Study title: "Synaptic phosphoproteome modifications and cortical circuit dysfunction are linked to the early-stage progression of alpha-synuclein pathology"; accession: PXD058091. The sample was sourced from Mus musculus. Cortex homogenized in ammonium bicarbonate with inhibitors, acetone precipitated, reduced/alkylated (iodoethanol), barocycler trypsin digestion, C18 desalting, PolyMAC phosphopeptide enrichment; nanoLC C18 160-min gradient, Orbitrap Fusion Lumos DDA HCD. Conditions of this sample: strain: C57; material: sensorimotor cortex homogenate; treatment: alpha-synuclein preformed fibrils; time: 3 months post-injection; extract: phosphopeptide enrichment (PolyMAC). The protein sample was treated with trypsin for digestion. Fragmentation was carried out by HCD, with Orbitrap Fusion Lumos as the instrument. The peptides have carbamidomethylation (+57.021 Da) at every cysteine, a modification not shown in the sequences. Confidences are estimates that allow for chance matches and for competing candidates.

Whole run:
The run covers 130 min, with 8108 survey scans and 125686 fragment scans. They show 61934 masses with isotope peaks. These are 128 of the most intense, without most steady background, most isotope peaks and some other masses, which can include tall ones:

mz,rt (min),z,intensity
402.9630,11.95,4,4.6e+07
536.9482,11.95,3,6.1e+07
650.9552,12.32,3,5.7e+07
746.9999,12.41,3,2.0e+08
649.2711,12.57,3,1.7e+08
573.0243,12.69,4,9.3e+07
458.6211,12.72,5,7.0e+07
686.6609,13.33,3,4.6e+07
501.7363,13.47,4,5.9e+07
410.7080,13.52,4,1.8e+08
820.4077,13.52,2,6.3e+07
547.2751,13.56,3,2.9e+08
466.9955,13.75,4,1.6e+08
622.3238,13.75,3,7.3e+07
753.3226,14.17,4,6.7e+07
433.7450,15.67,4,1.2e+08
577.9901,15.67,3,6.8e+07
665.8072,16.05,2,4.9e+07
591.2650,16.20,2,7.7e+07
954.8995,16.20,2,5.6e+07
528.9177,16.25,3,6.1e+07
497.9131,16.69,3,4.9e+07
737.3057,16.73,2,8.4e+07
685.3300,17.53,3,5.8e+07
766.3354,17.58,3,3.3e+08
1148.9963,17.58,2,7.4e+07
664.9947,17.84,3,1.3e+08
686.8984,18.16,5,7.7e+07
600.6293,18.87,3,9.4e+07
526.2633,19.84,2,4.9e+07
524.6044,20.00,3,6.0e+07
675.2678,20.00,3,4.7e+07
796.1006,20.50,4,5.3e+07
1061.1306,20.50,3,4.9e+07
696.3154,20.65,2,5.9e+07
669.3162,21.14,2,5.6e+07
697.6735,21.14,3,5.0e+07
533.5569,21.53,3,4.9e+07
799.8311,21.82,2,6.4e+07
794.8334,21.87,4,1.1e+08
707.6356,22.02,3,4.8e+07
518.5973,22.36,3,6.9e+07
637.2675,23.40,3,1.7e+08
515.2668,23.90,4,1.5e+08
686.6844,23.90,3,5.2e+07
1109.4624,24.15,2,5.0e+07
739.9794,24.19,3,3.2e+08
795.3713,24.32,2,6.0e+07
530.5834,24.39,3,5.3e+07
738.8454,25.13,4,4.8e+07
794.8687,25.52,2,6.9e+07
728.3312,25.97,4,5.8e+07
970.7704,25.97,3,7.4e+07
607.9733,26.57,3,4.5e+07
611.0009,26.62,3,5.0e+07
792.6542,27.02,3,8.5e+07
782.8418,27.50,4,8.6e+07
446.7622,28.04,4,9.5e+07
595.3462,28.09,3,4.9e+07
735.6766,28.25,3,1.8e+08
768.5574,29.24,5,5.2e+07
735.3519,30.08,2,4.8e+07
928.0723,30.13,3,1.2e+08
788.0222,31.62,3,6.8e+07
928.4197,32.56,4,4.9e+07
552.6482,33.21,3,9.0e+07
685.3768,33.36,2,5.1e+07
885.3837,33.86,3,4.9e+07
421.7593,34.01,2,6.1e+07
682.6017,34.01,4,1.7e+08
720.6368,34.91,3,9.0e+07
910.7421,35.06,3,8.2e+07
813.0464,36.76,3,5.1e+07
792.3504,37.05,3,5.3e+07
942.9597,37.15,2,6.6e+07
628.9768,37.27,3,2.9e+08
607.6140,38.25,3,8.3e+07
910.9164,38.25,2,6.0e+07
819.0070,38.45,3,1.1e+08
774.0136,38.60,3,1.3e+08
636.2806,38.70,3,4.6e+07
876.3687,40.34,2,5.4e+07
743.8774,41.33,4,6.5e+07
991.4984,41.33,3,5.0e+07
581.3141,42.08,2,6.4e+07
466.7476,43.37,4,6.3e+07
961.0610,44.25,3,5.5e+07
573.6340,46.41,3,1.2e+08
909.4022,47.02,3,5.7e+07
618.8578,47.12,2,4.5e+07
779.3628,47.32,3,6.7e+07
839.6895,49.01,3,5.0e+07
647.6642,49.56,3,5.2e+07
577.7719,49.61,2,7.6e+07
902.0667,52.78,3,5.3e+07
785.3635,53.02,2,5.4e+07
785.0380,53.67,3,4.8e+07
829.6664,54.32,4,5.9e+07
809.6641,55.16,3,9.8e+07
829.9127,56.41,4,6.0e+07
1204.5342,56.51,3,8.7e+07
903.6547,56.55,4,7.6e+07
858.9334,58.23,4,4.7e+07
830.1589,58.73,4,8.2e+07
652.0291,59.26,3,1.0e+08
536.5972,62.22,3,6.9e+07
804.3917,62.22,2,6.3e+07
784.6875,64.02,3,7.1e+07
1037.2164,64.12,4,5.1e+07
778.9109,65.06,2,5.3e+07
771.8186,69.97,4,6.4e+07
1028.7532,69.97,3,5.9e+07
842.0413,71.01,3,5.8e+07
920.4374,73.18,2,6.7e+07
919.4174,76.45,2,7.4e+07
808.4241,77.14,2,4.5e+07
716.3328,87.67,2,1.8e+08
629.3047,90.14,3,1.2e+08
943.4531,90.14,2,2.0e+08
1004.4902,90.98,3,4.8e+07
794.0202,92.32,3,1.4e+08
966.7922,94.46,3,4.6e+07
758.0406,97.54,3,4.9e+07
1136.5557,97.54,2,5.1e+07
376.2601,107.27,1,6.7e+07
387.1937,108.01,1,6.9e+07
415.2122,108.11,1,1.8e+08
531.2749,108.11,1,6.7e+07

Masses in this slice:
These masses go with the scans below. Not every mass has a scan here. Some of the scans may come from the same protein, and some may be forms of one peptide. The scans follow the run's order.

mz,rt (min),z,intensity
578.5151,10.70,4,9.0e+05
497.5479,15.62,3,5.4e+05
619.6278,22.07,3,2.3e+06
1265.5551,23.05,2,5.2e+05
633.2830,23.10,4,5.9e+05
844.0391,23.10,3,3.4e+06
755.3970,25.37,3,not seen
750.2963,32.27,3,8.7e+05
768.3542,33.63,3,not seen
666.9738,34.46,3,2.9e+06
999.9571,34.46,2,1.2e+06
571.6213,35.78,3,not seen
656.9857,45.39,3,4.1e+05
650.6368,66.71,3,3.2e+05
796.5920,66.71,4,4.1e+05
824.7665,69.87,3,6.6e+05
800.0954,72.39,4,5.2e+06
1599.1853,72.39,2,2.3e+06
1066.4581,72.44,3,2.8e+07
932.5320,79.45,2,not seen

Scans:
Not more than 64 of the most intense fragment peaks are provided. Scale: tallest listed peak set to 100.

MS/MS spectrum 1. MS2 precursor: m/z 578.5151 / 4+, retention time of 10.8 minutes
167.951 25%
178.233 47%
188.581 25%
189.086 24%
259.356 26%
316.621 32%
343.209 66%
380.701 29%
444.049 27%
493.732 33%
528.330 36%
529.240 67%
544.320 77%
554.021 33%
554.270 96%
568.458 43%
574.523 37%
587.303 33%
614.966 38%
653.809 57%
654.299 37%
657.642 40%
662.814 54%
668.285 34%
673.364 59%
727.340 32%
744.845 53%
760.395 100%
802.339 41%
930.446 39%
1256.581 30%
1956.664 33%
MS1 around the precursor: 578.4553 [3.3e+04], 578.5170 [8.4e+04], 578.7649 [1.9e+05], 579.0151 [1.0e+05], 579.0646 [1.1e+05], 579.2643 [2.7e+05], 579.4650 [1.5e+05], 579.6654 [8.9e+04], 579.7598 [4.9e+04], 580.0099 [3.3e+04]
Plausible peptides:
1) SESHRKS[Phospho]LGSGESESESRPGK	40%
2) S[Phospho]ESHRKSLGSGESESESRPGK	20%
3) SES[Phospho]HRKSLGSGESESESRPGK	15%
4) SESHRKSLGS[Phospho]GESESESRPGK	10%
Same sequence; the site is what is uncertain.
From: Regulator of G-protein signaling 14 (Rgs14, P97492)
Interpreted peaks, assuming the first: 189.086 = a2 | 380.701 = y7^2 | 544.320 = y5 | 554.021 = p-H3PO4^4 | 662.814 = b13-H3PO4^2 | 668.285 = b12^2 | 673.364 = y6 | 727.340 = b14-H3PO4^2 | 744.845 = y15-H3PO4^2 | 760.395 = y7

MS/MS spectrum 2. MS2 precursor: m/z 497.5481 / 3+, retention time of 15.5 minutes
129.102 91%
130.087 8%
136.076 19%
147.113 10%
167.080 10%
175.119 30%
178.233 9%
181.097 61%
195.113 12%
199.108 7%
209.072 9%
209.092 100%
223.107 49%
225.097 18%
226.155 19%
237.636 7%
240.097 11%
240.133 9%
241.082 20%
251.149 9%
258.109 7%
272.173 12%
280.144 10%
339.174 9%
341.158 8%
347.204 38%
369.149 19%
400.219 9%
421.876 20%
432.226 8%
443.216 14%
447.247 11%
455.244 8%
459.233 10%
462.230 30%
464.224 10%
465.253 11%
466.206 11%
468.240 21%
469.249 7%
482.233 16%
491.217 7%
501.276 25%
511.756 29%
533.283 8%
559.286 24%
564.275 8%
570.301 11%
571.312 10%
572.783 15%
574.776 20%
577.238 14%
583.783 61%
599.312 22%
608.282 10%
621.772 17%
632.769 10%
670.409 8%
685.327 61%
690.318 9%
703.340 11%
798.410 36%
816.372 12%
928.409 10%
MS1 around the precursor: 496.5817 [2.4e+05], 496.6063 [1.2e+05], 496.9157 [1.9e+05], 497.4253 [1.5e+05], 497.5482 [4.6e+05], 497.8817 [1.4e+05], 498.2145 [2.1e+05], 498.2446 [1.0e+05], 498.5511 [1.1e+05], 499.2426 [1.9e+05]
Plausible peptides:
1) EPGSSHLGS[Phospho]PDTAR	99%
From: Regulator of G-protein signaling 14 (Rgs14, P97492)
Interpreted peaks: 175.119 = y1 | 199.108 = a2 | 209.092 = b2-H2O | 223.107 = y4-NH3^2 | 225.097 = internal-SH | 251.149 = internal-HL | 280.144 = y5^2 | 347.204 = y3 | 369.149 = internal-GSSH | 462.230 = y4 | 466.206 = internal-PGSSH | 468.240 = y9-H3PO4^2 | 511.756 = y10-H3PO4^2 | 559.286 = y5 | 577.238 = b6-H2O | 583.783 = y12-H3PO4^2 | 632.769 = y12^2 | 685.327 = y7-H3PO4 | 690.318 = b7-H2O | 798.410 = y8-H3PO4

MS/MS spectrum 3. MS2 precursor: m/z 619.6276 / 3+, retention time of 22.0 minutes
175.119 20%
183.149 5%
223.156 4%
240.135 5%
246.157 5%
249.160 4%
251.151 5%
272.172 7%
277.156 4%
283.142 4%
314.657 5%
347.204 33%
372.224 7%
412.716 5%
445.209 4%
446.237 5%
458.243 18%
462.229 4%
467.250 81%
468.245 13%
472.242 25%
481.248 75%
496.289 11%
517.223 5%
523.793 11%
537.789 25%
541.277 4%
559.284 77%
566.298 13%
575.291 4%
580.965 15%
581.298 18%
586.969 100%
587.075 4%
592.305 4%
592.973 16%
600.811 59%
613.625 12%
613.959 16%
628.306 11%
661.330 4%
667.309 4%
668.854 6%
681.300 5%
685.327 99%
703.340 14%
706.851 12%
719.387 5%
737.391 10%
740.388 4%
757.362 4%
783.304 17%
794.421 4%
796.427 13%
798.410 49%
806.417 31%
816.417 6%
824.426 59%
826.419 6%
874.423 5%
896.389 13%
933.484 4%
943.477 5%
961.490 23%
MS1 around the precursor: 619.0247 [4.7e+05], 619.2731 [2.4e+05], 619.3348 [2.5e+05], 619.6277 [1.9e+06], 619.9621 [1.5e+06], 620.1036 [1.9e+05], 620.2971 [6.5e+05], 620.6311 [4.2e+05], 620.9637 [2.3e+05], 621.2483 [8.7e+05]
Against scan 2, this peptide measures about 366.24 Da heavier. The peaks in common include scan 2's y1, y3, y4 and y5.
Plausible peptides:
1) PLREPGSSHLGS[Phospho]PDTAR	99%
From: Regulator of G-protein signaling 14 (Rgs14, P97492)
Interpreted peaks: 175.119 = y1 | 183.149 = a2 | 223.156 = internal-HL-CO | 240.135 = b4-NH3^2 | 246.157 = y2 | 251.151 = internal-HL | 314.657 = y6-H3PO4^2 | 347.204 = y3 | 412.716 = b8^2 | 445.209 = y4-NH3 | 462.229 = y4 | 468.245 = y9-H3PO4^2 | 472.242 = b9-H2O^2 | 481.248 = b9^2 | 496.289 = b4 | 517.223 = y9^2 | 537.789 = b10^2 | 541.277 = y5-H2O | 559.284 = y5 | 566.298 = b11^2 | 586.969 = p-H3PO4^3 | 600.811 = b12-H3PO4^2 | 613.625 = p-H2O^3 | 613.959 = p-NH3^3 | 628.306 = y6-H3PO4 | 681.300 = y13^2 | 685.327 = y7-H3PO4 | 706.851 = b14-H3PO4^2 | 719.387 = b7-H2O | 737.391 = b7 | 783.304 = y7 | 796.427 = a8 | 798.410 = y8-H3PO4 | 806.417 = b8-H2O | 824.426 = b8 | 896.389 = y8 | 943.477 = b9-H2O | 961.490 = b9

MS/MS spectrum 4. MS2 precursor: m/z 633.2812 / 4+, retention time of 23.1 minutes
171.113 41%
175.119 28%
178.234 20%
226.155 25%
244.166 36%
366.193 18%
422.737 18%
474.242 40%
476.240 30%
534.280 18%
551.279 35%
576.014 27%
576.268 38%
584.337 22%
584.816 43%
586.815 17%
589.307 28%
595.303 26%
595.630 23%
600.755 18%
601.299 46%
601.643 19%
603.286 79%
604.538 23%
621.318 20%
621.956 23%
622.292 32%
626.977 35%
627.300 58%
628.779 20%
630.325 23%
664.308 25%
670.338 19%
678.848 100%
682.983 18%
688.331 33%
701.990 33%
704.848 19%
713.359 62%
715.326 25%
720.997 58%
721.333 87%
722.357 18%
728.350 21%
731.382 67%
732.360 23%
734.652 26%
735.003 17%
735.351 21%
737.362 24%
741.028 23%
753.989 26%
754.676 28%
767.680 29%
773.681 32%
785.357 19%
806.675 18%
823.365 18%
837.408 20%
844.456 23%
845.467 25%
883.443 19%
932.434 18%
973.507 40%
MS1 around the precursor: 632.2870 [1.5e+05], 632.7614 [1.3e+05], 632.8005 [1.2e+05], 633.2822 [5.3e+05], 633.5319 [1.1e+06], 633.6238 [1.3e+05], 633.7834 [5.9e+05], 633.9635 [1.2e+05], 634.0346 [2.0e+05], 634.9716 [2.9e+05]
Plausible peptides:
1) LGTGGGGS[Phospho]PDKS[Phospho]PSAQELKEQGNR	85%
2) LGT[Phospho]GGGGSPDKS[Phospho]PSAQELKEQGNR	10%
Same sequence; the site is what is uncertain.
From: E3 ubiquitin-protein ligase CHIP (Stub1, Q9WUD1)
Interpreted peaks, assuming the first: 171.113 = b2 | 175.119 = y1 | 244.166 = a3 | 366.193 = y6^2 | 422.737 = y7^2 | 474.242 = y4 | 551.279 = y9^2 | 586.815 = y10^2 | 603.286 = y5 | 621.318 = y11-H2O^2 | 621.956 = y16^3 | 622.292 = y16^3 iso1 | 628.779 = p-H2O^4 | 630.325 = y11^2 | 670.338 = y12-NH3^2 | 678.848 = y12^2 | 713.359 = y6-H2O | 731.382 = y6 | 734.652 = y20^3 | 844.456 = y7 | 883.443 = y16-H3PO4^2 | 932.434 = y16^2 | 973.507 = y8

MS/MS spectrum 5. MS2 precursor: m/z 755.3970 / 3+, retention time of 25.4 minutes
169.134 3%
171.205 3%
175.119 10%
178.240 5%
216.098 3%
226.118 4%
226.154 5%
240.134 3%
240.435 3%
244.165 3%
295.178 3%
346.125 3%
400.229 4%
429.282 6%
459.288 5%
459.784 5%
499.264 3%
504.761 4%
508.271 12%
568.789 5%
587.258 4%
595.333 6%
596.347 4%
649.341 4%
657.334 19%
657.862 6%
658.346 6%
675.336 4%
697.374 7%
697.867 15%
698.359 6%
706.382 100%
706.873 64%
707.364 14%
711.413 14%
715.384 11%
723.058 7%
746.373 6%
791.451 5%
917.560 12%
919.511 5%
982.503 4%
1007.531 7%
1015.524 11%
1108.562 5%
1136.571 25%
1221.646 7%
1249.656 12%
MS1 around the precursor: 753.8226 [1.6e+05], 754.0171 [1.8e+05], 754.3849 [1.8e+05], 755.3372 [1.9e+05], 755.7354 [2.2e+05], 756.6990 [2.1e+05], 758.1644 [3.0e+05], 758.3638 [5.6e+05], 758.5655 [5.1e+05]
Plausible peptides:
1) ARPAQAPVSEELPPS[Phospho]PKPGKK	90%
From: WASH complex subunit 2 (Washc2, Q6PGL7)
Interpreted peaks: 346.125 = internal-SEE | 429.282 = y4 | 459.288 = y9-H3PO4^2 | 499.264 = y9-H2O^2 | 508.271 = y9^2 | 568.789 = b11^2 | 587.258 = internal-PPS[Phospho]PK | 595.333 = b6 | 791.451 = b8 | 917.560 = y9-H3PO4 | 1007.531 = b10 | 1015.524 = y9 | 1136.571 = b11 | 1249.656 = b12

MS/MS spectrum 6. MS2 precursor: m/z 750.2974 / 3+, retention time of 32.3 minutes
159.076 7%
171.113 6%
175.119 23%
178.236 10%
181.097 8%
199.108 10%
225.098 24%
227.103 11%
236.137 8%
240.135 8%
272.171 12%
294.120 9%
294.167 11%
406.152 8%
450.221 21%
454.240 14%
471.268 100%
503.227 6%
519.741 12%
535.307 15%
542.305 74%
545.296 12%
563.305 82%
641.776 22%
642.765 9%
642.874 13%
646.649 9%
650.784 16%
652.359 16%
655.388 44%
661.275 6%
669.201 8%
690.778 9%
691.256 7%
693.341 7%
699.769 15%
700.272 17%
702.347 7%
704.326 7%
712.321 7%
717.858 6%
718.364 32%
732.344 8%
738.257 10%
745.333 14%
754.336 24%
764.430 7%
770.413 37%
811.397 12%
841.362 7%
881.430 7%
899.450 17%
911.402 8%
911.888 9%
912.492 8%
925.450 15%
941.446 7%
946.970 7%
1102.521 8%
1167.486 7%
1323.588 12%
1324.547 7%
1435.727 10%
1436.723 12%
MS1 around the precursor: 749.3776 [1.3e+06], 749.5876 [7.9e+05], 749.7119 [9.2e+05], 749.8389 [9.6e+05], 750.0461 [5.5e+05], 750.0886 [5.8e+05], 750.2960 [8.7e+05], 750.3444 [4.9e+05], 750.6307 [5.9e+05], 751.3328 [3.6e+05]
Plausible peptides:
1) RHS[Phospho]SLPT[Phospho]ES[Phospho]DEDIAPAQR	50%
2) RHSS[Phospho]LPT[Phospho]ES[Phospho]DEDIAPAQR	45%
Same sequence; the site is what is uncertain.
From: AP-3 complex subunit delta-1 (Ap3d1, O54774)
Interpreted peaks, assuming the first: 175.119 = y1 | 236.137 = y4^2 | 240.135 = internal-APA | 294.167 = b2 | 450.221 = b4-H3PO4 | 454.240 = y4-NH3 | 471.268 = y4 | 542.305 = y5 | 563.305 = b5-H3PO4 | 655.388 = y6 | 661.275 = b5 | 770.413 = y7 | 841.362 = b7-H3PO4 | 899.450 = y8

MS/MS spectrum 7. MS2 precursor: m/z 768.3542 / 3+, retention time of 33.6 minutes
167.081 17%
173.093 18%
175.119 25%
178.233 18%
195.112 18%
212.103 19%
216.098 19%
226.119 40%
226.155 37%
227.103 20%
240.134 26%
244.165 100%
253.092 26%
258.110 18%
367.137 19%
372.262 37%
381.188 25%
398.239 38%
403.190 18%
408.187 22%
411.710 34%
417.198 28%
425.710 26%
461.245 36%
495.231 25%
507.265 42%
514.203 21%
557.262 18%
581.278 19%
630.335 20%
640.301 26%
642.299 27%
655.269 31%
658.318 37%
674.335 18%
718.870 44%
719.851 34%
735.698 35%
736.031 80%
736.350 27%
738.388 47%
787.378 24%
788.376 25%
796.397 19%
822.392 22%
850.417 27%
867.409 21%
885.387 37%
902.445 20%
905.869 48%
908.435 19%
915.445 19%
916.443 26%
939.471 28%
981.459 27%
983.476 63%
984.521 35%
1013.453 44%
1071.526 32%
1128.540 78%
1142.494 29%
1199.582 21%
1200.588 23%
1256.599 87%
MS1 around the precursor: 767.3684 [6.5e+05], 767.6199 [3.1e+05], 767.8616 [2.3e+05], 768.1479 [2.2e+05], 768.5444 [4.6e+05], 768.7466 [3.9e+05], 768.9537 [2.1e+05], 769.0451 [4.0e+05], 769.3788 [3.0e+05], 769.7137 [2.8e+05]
Plausible peptides:
1) PPS[Phospho]GSKDQAVGAGGEFGGHDKPK	65%
2) PPSGS[Phospho]KDQAVGAGGEFGGHDKPK	25%
Same sequence; the site is what is uncertain.
From: Vesicular inhibitory amino acid transporter (Slc32a1, O35633)
Interpreted peaks, assuming the first: 195.112 = b2 | 226.155 = y2-H2O | 244.165 = y2 | 367.137 = internal-GGHD | 372.262 = y3 | 381.188 = internal-HDK | 408.187 = b5-H3PO4 | 425.710 = b9-H3PO4^2 | 735.698 = p-H3PO4^3 | 736.031 = p-H3PO4^3 iso1 | 738.388 = y7 | 981.459 = b21-H3PO4^2 | 1071.526 = y10 | 1128.540 = y11 | 1199.582 = y12 | 1200.588 = y12 iso1 | 1256.599 = y13

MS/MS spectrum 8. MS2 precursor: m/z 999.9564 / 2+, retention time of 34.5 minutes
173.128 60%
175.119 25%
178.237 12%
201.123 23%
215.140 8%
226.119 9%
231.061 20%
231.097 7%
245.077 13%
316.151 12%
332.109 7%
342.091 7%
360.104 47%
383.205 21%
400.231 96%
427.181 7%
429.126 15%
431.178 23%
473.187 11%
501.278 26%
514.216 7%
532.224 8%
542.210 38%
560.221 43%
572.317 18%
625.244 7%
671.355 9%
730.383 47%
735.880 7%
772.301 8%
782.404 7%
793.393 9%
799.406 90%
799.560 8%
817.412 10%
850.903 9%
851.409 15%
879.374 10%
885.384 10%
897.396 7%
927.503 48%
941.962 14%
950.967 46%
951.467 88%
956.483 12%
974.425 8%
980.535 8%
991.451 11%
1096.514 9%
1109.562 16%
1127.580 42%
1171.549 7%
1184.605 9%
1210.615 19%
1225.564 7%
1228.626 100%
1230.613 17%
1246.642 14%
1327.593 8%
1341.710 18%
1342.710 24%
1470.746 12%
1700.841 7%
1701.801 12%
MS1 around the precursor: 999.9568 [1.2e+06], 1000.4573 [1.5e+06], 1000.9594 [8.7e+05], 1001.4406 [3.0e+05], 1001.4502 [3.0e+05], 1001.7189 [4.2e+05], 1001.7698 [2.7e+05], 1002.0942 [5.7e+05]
Plausible peptides:
1) SIDDEITEAKS[Phospho]GTATPQR	95%
From: 5'-AMP-activated protein kinase catalytic subunit alpha-1 (Prkaa1, Q5EG47)
Interpreted peaks: 173.128 = a2 | 175.119 = y1 | 201.123 = b2 | 215.140 = internal-IT | 226.119 = internal-PQ | 231.061 = internal-DD | 231.097 = internal-TE | 245.077 = internal-DE | 316.151 = b3 | 342.091 = internal-DDE-H2O | 360.104 = internal-DDE | 383.205 = y3-NH3 | 400.231 = y3 | 431.178 = b4 | 473.187 = internal-IDDE | 501.278 = y4 | 532.224 = a5 | 542.210 = b5-H2O | 560.221 = b5 | 572.317 = y5 | 671.355 = y13-H3PO4^2 | 730.383 = y7 | 735.880 = y14-H3PO4^2 | 793.393 = y15-H3PO4^2 | 799.406 = y8-H3PO4 | 850.903 = y16-H3PO4^2 | 851.409 = y16-H3PO4^2 iso1 | 879.374 = y8-H2O | 885.384 = b8-H2O | 897.396 = y8 | 927.503 = y9-H3PO4 | 950.967 = p-H3PO4^2 | 951.467 = p-H3PO4^2 iso1 | 974.425 = b9 | 991.451 = p-NH3^2 | 1096.514 = y10 | 1127.580 = y11-H3PO4 | 1171.549 = b11-H3PO4 | 1225.564 = y11 | 1228.626 = y12-H3PO4 | 1341.710 = y13-H3PO4 | 1342.710 = y13-H3PO4 iso1 | 1470.746 = y14-H3PO4

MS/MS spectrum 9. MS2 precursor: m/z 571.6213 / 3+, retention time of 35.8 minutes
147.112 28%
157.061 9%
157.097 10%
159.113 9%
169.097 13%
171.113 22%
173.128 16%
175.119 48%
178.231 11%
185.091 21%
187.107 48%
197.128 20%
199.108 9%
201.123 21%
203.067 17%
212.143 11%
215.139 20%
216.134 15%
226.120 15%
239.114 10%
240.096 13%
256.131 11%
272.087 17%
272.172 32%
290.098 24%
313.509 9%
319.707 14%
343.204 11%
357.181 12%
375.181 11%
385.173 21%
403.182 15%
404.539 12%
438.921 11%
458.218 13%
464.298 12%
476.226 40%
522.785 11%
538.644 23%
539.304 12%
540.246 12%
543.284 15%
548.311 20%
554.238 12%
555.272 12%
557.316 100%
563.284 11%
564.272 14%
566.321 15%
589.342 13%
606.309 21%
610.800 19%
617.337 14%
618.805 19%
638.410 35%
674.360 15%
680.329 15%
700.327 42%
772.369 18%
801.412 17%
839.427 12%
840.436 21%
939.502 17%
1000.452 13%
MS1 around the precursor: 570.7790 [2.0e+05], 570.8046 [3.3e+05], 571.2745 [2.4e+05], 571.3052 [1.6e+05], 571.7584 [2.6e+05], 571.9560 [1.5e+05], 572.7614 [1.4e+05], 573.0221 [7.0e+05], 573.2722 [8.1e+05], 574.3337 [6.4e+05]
Plausible peptides:
1) SDSLVPGTHT[Phospho]PPIRR	45%
2) SDSLVPGT[Phospho]HTPPIRR	30%
Same sequence; the site is what is uncertain.
From: Phosphatase and actin regulator 1 (Phactr1, Q2M3X8), if the peptide is right
Interpreted peaks, assuming the first: 175.119 = y1 | 203.067 = b2 | 256.131 = internal-PGT | 272.087 = b3-H2O | 290.098 = b3 | 319.707 = y5^2 | 385.173 = b4-H2O | 403.182 = b4 | 464.298 = internal-PPIR | 557.316 = y10-H3PO4^2 | 606.309 = y10^2 | 638.410 = y5 | 801.412 = y6-H2O

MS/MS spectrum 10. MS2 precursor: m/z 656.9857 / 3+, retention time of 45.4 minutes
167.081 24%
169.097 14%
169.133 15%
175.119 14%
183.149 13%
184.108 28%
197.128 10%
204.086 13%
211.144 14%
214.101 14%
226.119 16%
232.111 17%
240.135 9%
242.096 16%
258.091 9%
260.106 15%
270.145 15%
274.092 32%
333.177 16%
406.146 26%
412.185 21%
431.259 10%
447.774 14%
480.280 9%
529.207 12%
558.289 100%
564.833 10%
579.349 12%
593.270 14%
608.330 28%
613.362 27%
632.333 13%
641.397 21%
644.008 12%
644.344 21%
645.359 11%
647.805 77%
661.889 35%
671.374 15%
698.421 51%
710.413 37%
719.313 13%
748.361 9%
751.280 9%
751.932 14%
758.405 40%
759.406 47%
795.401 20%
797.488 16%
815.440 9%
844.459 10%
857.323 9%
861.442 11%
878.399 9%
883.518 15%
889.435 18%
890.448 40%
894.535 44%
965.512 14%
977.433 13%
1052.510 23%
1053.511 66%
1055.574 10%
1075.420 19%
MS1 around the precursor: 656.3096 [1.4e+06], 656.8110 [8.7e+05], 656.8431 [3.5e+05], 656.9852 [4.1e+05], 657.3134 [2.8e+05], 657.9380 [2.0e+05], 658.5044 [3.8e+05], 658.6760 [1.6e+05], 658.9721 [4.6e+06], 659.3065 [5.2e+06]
Plausible peptides:
1) LTHGDS[Phospho]PSEAPVGPLGQVK	80%
2) LT[Phospho]HGDSPSEAPVGPLGQVK	5%
Same sequence; the site is what is uncertain.
From: Extended synaptotagmin-1 (Esyt1, Q3U7R1)
Interpreted peaks, assuming the first: 197.128 = b2-H2O | 431.259 = y4 | 447.774 = y9^2 | 529.207 = b10-H2O^2 | 593.270 = b6-H3PO4 | 641.397 = y6 | 698.421 = y7 | 797.488 = y8 | 857.323 = b8-H2O | 894.535 = y9 | 977.433 = b10-H3PO4 | 1075.420 = b10
Probable co-eluting peptide: QMYMSLPQGEK (2+, m/z 656.31): 260.106 = b2 | 333.177 = y3 | 558.289 = y5 | 671.374 = y6 | 758.405 = y7 | 1052.510 = y9

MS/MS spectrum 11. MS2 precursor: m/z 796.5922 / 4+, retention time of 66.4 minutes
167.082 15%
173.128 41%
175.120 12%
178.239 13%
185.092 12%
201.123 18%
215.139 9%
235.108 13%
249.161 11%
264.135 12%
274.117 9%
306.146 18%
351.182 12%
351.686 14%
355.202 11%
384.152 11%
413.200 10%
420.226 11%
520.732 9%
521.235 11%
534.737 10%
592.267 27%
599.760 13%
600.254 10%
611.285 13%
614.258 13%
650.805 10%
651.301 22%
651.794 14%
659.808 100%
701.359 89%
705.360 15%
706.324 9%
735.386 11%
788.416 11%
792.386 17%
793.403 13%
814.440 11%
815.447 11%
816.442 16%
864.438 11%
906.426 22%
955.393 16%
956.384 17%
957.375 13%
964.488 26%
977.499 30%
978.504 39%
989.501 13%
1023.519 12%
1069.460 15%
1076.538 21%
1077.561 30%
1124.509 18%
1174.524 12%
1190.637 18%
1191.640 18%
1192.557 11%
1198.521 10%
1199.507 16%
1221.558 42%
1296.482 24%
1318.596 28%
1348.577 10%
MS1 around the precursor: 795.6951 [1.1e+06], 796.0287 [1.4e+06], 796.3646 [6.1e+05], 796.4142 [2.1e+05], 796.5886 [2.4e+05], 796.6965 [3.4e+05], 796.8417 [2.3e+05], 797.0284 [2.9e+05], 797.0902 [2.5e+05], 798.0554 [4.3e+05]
Plausible peptides:
1) SLTEMSSDFGHSS[Phospho]PPPQPPSMNSLSSENR	40%
2) SLTEMS[Phospho]SDFGHSSPPPQPPSMNSLSSENR	15%
3) SLT[Phospho]EMSSDFGHSSPPPQPPSMNSLSSENR	10%
4) SLTEMSS[Phospho]DFGHSSPPPQPPSMNSLSSENR	10%
Same sequence; the site is what is uncertain.
From: Ubiquitin carboxyl-terminal hydrolase CYLD (Cyld, Q80TQ2), if the peptide is right
Interpreted peaks, assuming the first: 173.128 = a2 | 175.120 = y1 | 201.123 = b2 | 413.200 = b4-H2O | 420.226 = internal-PPPQ | 592.267 = y5 | 611.285 = y11^2 | 614.258 = internal-PPSMNS | 650.805 = y12-H2O^2 | 651.301 = y12-NH3^2 | 659.808 = y12^2 | 705.360 = y6 | 792.386 = y7 | 906.426 = y8 | 1124.509 = y10 | 1221.558 = y11 | 1318.596 = y12

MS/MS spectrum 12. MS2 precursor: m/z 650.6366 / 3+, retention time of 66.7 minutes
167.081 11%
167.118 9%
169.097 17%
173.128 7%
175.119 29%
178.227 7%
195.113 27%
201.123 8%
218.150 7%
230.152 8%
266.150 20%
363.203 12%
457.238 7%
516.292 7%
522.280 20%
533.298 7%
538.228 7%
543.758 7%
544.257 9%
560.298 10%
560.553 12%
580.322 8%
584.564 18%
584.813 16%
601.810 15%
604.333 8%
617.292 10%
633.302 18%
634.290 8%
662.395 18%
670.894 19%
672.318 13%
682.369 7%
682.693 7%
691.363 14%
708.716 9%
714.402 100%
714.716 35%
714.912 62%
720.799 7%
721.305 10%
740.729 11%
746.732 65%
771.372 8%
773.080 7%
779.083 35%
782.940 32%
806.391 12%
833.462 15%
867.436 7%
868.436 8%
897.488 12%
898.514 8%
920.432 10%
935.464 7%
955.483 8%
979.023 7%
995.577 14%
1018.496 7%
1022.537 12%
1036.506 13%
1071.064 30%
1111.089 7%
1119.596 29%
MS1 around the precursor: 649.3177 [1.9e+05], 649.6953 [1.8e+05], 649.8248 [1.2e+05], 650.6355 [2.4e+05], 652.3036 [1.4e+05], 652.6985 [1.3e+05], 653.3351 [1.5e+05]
Plausible peptides:
1) TKEFLFS[Phospho]PNDSASDIAK	90%
From: Ubiquitin-like protein 3 (Ubl3, Q9Z2M6)
Interpreted peaks: 201.123 = y2-NH3 | 218.150 = y2 | 230.152 = b2 | 533.298 = y5 | 543.758 = y11-H3PO4^2 | 544.257 = y11-H3PO4^2 iso1 | 604.333 = y6 | 617.292 = y12-H3PO4^2 | 691.363 = y7 | 806.391 = y8 | 920.432 = y9

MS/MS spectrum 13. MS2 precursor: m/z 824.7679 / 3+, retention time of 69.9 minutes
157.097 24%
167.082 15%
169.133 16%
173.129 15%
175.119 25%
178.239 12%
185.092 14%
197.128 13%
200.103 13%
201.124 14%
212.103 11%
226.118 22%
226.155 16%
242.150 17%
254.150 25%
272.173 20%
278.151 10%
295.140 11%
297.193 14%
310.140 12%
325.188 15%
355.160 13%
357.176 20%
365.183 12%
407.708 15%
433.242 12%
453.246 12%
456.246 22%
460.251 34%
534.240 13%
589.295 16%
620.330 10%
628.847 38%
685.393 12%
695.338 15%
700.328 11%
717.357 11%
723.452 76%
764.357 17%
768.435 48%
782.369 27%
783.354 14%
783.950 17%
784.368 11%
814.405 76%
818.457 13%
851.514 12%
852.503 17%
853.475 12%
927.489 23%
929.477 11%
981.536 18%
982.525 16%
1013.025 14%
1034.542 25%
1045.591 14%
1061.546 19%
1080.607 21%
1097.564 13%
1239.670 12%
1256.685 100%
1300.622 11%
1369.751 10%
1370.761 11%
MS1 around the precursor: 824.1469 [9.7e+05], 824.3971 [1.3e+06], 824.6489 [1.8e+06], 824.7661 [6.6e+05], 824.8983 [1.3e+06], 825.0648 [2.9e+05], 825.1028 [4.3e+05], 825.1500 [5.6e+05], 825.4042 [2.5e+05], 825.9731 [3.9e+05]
Plausible peptides:
1) GPVAQLSSS[Phospho]PVLPNGHQPLLQPR	55%
2) GPVAQLS[Phospho]SSPVLPNGHQPLLQPR	15%
3) GPVAQLSS[Phospho]SPVLPNGHQPLLQPR	15%
Same sequence; the site is what is uncertain.
From: WASH complex subunit 2 (Washc2, Q6PGL7)
Interpreted peaks, assuming the first: 175.119 = y1 | 226.155 = a3 | 254.150 = b3 | 272.173 = y2 | 297.193 = a4 | 325.188 = b4 | 453.246 = b5 | 534.240 = internal-PNGHQ | 620.330 = y11-NH3^2 | 628.847 = y11^2 | 685.393 = y12^2 | 723.452 = y6 | 851.514 = y7 | 1045.591 = y9 | 1239.670 = y11-NH3 | 1256.685 = y11

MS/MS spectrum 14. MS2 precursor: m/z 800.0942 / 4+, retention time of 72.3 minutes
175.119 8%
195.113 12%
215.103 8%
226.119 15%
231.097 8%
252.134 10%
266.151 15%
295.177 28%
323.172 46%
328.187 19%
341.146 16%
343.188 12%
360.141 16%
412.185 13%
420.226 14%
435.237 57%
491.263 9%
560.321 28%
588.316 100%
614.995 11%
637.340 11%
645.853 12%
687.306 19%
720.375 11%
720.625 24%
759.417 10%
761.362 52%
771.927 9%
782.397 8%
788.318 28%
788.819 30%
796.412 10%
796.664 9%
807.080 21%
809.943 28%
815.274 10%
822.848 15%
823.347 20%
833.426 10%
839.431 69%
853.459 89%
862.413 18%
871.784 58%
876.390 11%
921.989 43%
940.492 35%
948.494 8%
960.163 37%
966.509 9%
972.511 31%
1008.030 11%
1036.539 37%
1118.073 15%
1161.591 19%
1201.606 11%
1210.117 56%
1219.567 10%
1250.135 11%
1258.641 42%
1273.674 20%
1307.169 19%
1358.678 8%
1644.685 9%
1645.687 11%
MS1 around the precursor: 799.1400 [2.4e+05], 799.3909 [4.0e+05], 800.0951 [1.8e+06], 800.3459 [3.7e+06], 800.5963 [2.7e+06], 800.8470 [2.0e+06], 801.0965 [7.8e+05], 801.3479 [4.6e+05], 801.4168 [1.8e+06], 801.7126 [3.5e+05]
Plausible peptides:
1) VDIITEEMPENALPS[Phospho]DEDDKDPNDPYR	90%
From: AP-3 complex subunit delta-1 (Ap3d1, O54774)
Interpreted peaks: 175.119 = y1 | 215.103 = b2 | 328.187 = b3 | 412.185 = y10^3 | 435.237 = y3 | 761.362 = y6 | 782.397 = b7-H2O | 822.848 = y14-H3PO4^2 | 823.347 = y14-H3PO4^2 iso1 | 876.390 = y7 | 1644.685 = y14-H3PO4 | 1645.687 = y14-H3PO4 iso1

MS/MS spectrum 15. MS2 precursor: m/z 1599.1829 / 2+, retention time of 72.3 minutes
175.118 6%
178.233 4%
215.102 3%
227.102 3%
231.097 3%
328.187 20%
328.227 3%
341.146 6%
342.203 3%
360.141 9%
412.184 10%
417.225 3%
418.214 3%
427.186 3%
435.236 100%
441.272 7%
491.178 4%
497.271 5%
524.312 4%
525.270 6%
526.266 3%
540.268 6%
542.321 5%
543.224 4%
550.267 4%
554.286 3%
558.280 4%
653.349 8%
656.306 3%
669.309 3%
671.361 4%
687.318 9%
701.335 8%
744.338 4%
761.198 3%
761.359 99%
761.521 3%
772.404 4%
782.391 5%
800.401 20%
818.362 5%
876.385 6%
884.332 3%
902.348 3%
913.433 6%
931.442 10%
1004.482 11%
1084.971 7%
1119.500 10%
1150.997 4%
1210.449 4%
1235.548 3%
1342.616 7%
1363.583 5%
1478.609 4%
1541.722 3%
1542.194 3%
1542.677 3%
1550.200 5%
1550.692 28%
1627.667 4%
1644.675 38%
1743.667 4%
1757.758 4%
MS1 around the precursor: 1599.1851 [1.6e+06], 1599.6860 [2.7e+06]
Same neutral mass as scan 14, in a different charge state and at about the same time. Recurring here: scan 14's b2, b3, y1, y3, y6 and y7.
Plausible peptides:
1) VDIITEEMPENALPS[Phospho]DEDDKDPNDPYR	99%
From: AP-3 complex subunit delta-1 (Ap3d1, O54774)
Interpreted peaks: 175.118 = y1 | 215.102 = b2 | 227.102 = internal-PE | 231.097 = internal-TE | 328.187 = b3 | 341.146 = internal-PEN | 342.203 = internal-DII | 360.141 = internal-TEE | 412.184 = internal-PENA | 417.225 = y3-H2O | 418.214 = y3-NH3 | 435.236 = y3 | 441.272 = b4 | 491.178 = internal-TEEM | 524.312 = b5-H2O | 525.270 = internal-PENAL | 542.321 = b5 | 550.267 = y4 | 653.349 = b6-H2O | 671.361 = b6 | 744.338 = y6-NH3 | 761.359 = y6 | 772.404 = a7 | 782.391 = b7-H2O | 800.401 = b7 | 876.385 = y7 | 913.433 = b8-H2O | 931.442 = b8 | 1004.482 = y8 | 1084.971 = y19-H3PO4^2 | 1119.500 = y9 | 1342.616 = b12 | 1363.583 = y11 | 1478.609 = y12 | 1550.200 = p-H3PO4^2 | 1644.675 = y14-H3PO4 | 1757.758 = y15-H3PO4

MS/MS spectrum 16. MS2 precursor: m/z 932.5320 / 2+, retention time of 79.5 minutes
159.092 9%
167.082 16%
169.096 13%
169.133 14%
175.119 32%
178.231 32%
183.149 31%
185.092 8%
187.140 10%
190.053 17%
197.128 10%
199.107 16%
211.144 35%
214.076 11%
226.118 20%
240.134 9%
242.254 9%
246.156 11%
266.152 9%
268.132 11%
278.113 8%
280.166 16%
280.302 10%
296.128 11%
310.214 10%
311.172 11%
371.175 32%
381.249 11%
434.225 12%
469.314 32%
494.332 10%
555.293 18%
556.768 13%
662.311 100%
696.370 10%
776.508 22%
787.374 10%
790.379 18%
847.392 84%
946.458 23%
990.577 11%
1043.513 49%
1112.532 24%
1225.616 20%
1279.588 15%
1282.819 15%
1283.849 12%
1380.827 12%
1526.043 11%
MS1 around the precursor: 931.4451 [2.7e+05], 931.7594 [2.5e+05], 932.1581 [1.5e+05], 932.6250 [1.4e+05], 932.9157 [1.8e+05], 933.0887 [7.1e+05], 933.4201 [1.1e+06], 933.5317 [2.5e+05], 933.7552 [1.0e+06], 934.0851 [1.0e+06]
Plausible peptides:
1) LPCLPVKLS[Phospho]PPLPPKK	90%
From: Phosphatase and actin regulator 1 (Phactr1, Q2M3X8)
Interpreted peaks: 183.149 = a2 | 211.144 = b2 | 310.214 = internal-LPV | 371.175 = b3 | 469.314 = y4 | 776.508 = y7 | 990.577 = b9-H3PO4 | 1282.819 = y12-H3PO4

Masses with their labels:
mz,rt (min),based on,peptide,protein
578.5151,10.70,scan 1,SESHRKS[Phospho]LGSGESESESRPGK (site uncertain),Rgs14
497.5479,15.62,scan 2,EPGSSHLGS[Phospho]PDTAR,Rgs14
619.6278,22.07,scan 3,PLREPGSSHLGS[Phospho]PDTAR,Rgs14
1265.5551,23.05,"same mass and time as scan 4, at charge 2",LGTGGGGS[Phospho]PDKS[Phospho]PSAQELKEQGNR (site uncertain),Stub1
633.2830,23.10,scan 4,LGTGGGGS[Phospho]PDKS[Phospho]PSAQELKEQGNR (site uncertain),Stub1
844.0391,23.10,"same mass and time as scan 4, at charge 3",LGTGGGGS[Phospho]PDKS[Phospho]PSAQELKEQGNR (site uncertain),Stub1
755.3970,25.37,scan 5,ARPAQAPVSEELPPS[Phospho]PKPGKK,Washc2
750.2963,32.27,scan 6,RHS[Phospho]SLPT[Phospho]ES[Phospho]DEDIAPAQR (site uncertain),Ap3d1
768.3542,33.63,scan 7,PPS[Phospho]GSKDQAVGAGGEFGGHDKPK (site uncertain),Slc32a1
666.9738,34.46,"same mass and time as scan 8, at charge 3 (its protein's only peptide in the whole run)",SIDDEITEAKS[Phospho]GTATPQR,Prkaa1 (rests on one peptide)
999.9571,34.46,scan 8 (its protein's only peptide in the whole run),SIDDEITEAKS[Phospho]GTATPQR,Prkaa1 (rests on one peptide)
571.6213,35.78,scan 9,SDSLVPGTHT[Phospho]PPIRR (only a guess),"Phactr1, if the peptide is right"
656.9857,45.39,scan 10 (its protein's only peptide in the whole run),LTHGDS[Phospho]PSEAPVGPLGQVK (site uncertain),Esyt1 (rests on one peptide)
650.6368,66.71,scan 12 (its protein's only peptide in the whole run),TKEFLFS[Phospho]PNDSASDIAK,Ubl3 (rests on one peptide)
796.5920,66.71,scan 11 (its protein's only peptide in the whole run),SLTEMSSDFGHSS[Phospho]PPPQPPSMNSLSSENR (only a guess),"Cyld, if the peptide is right (rests on one peptide)"
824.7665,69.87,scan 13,GPVAQLSSS[Phospho]PVLPNGHQPLLQPR (site uncertain),Washc2
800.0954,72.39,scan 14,VDIITEEMPENALPS[Phospho]DEDDKDPNDPYR,Ap3d1
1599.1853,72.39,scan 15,VDIITEEMPENALPS[Phospho]DEDDKDPNDPYR,Ap3d1
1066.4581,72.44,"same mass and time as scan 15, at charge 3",VDIITEEMPENALPS[Phospho]DEDDKDPNDPYR,Ap3d1
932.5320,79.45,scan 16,LPCLPVKLS[Phospho]PPLPPKK,Phactr1

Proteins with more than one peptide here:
- Scans 1, 2 and 3: 3 peptides of Regulator of G-protein signaling 14 (Rgs14, P97492). These scans cover residues 192-208 and 283-303 of its 547 residues.
- Scans 5 and 13: 2 peptides of WASH complex subunit 2 (Washc2, Q6PGL7). These scans cover residues 374-394 and 1059-1081 of its 1334 residues.
- Scans 6, 14 and 15: 2 peptides of AP-3 complex subunit delta-1 (Ap3d1, O54774). These scans cover residues 752-796 of its 1199 residues.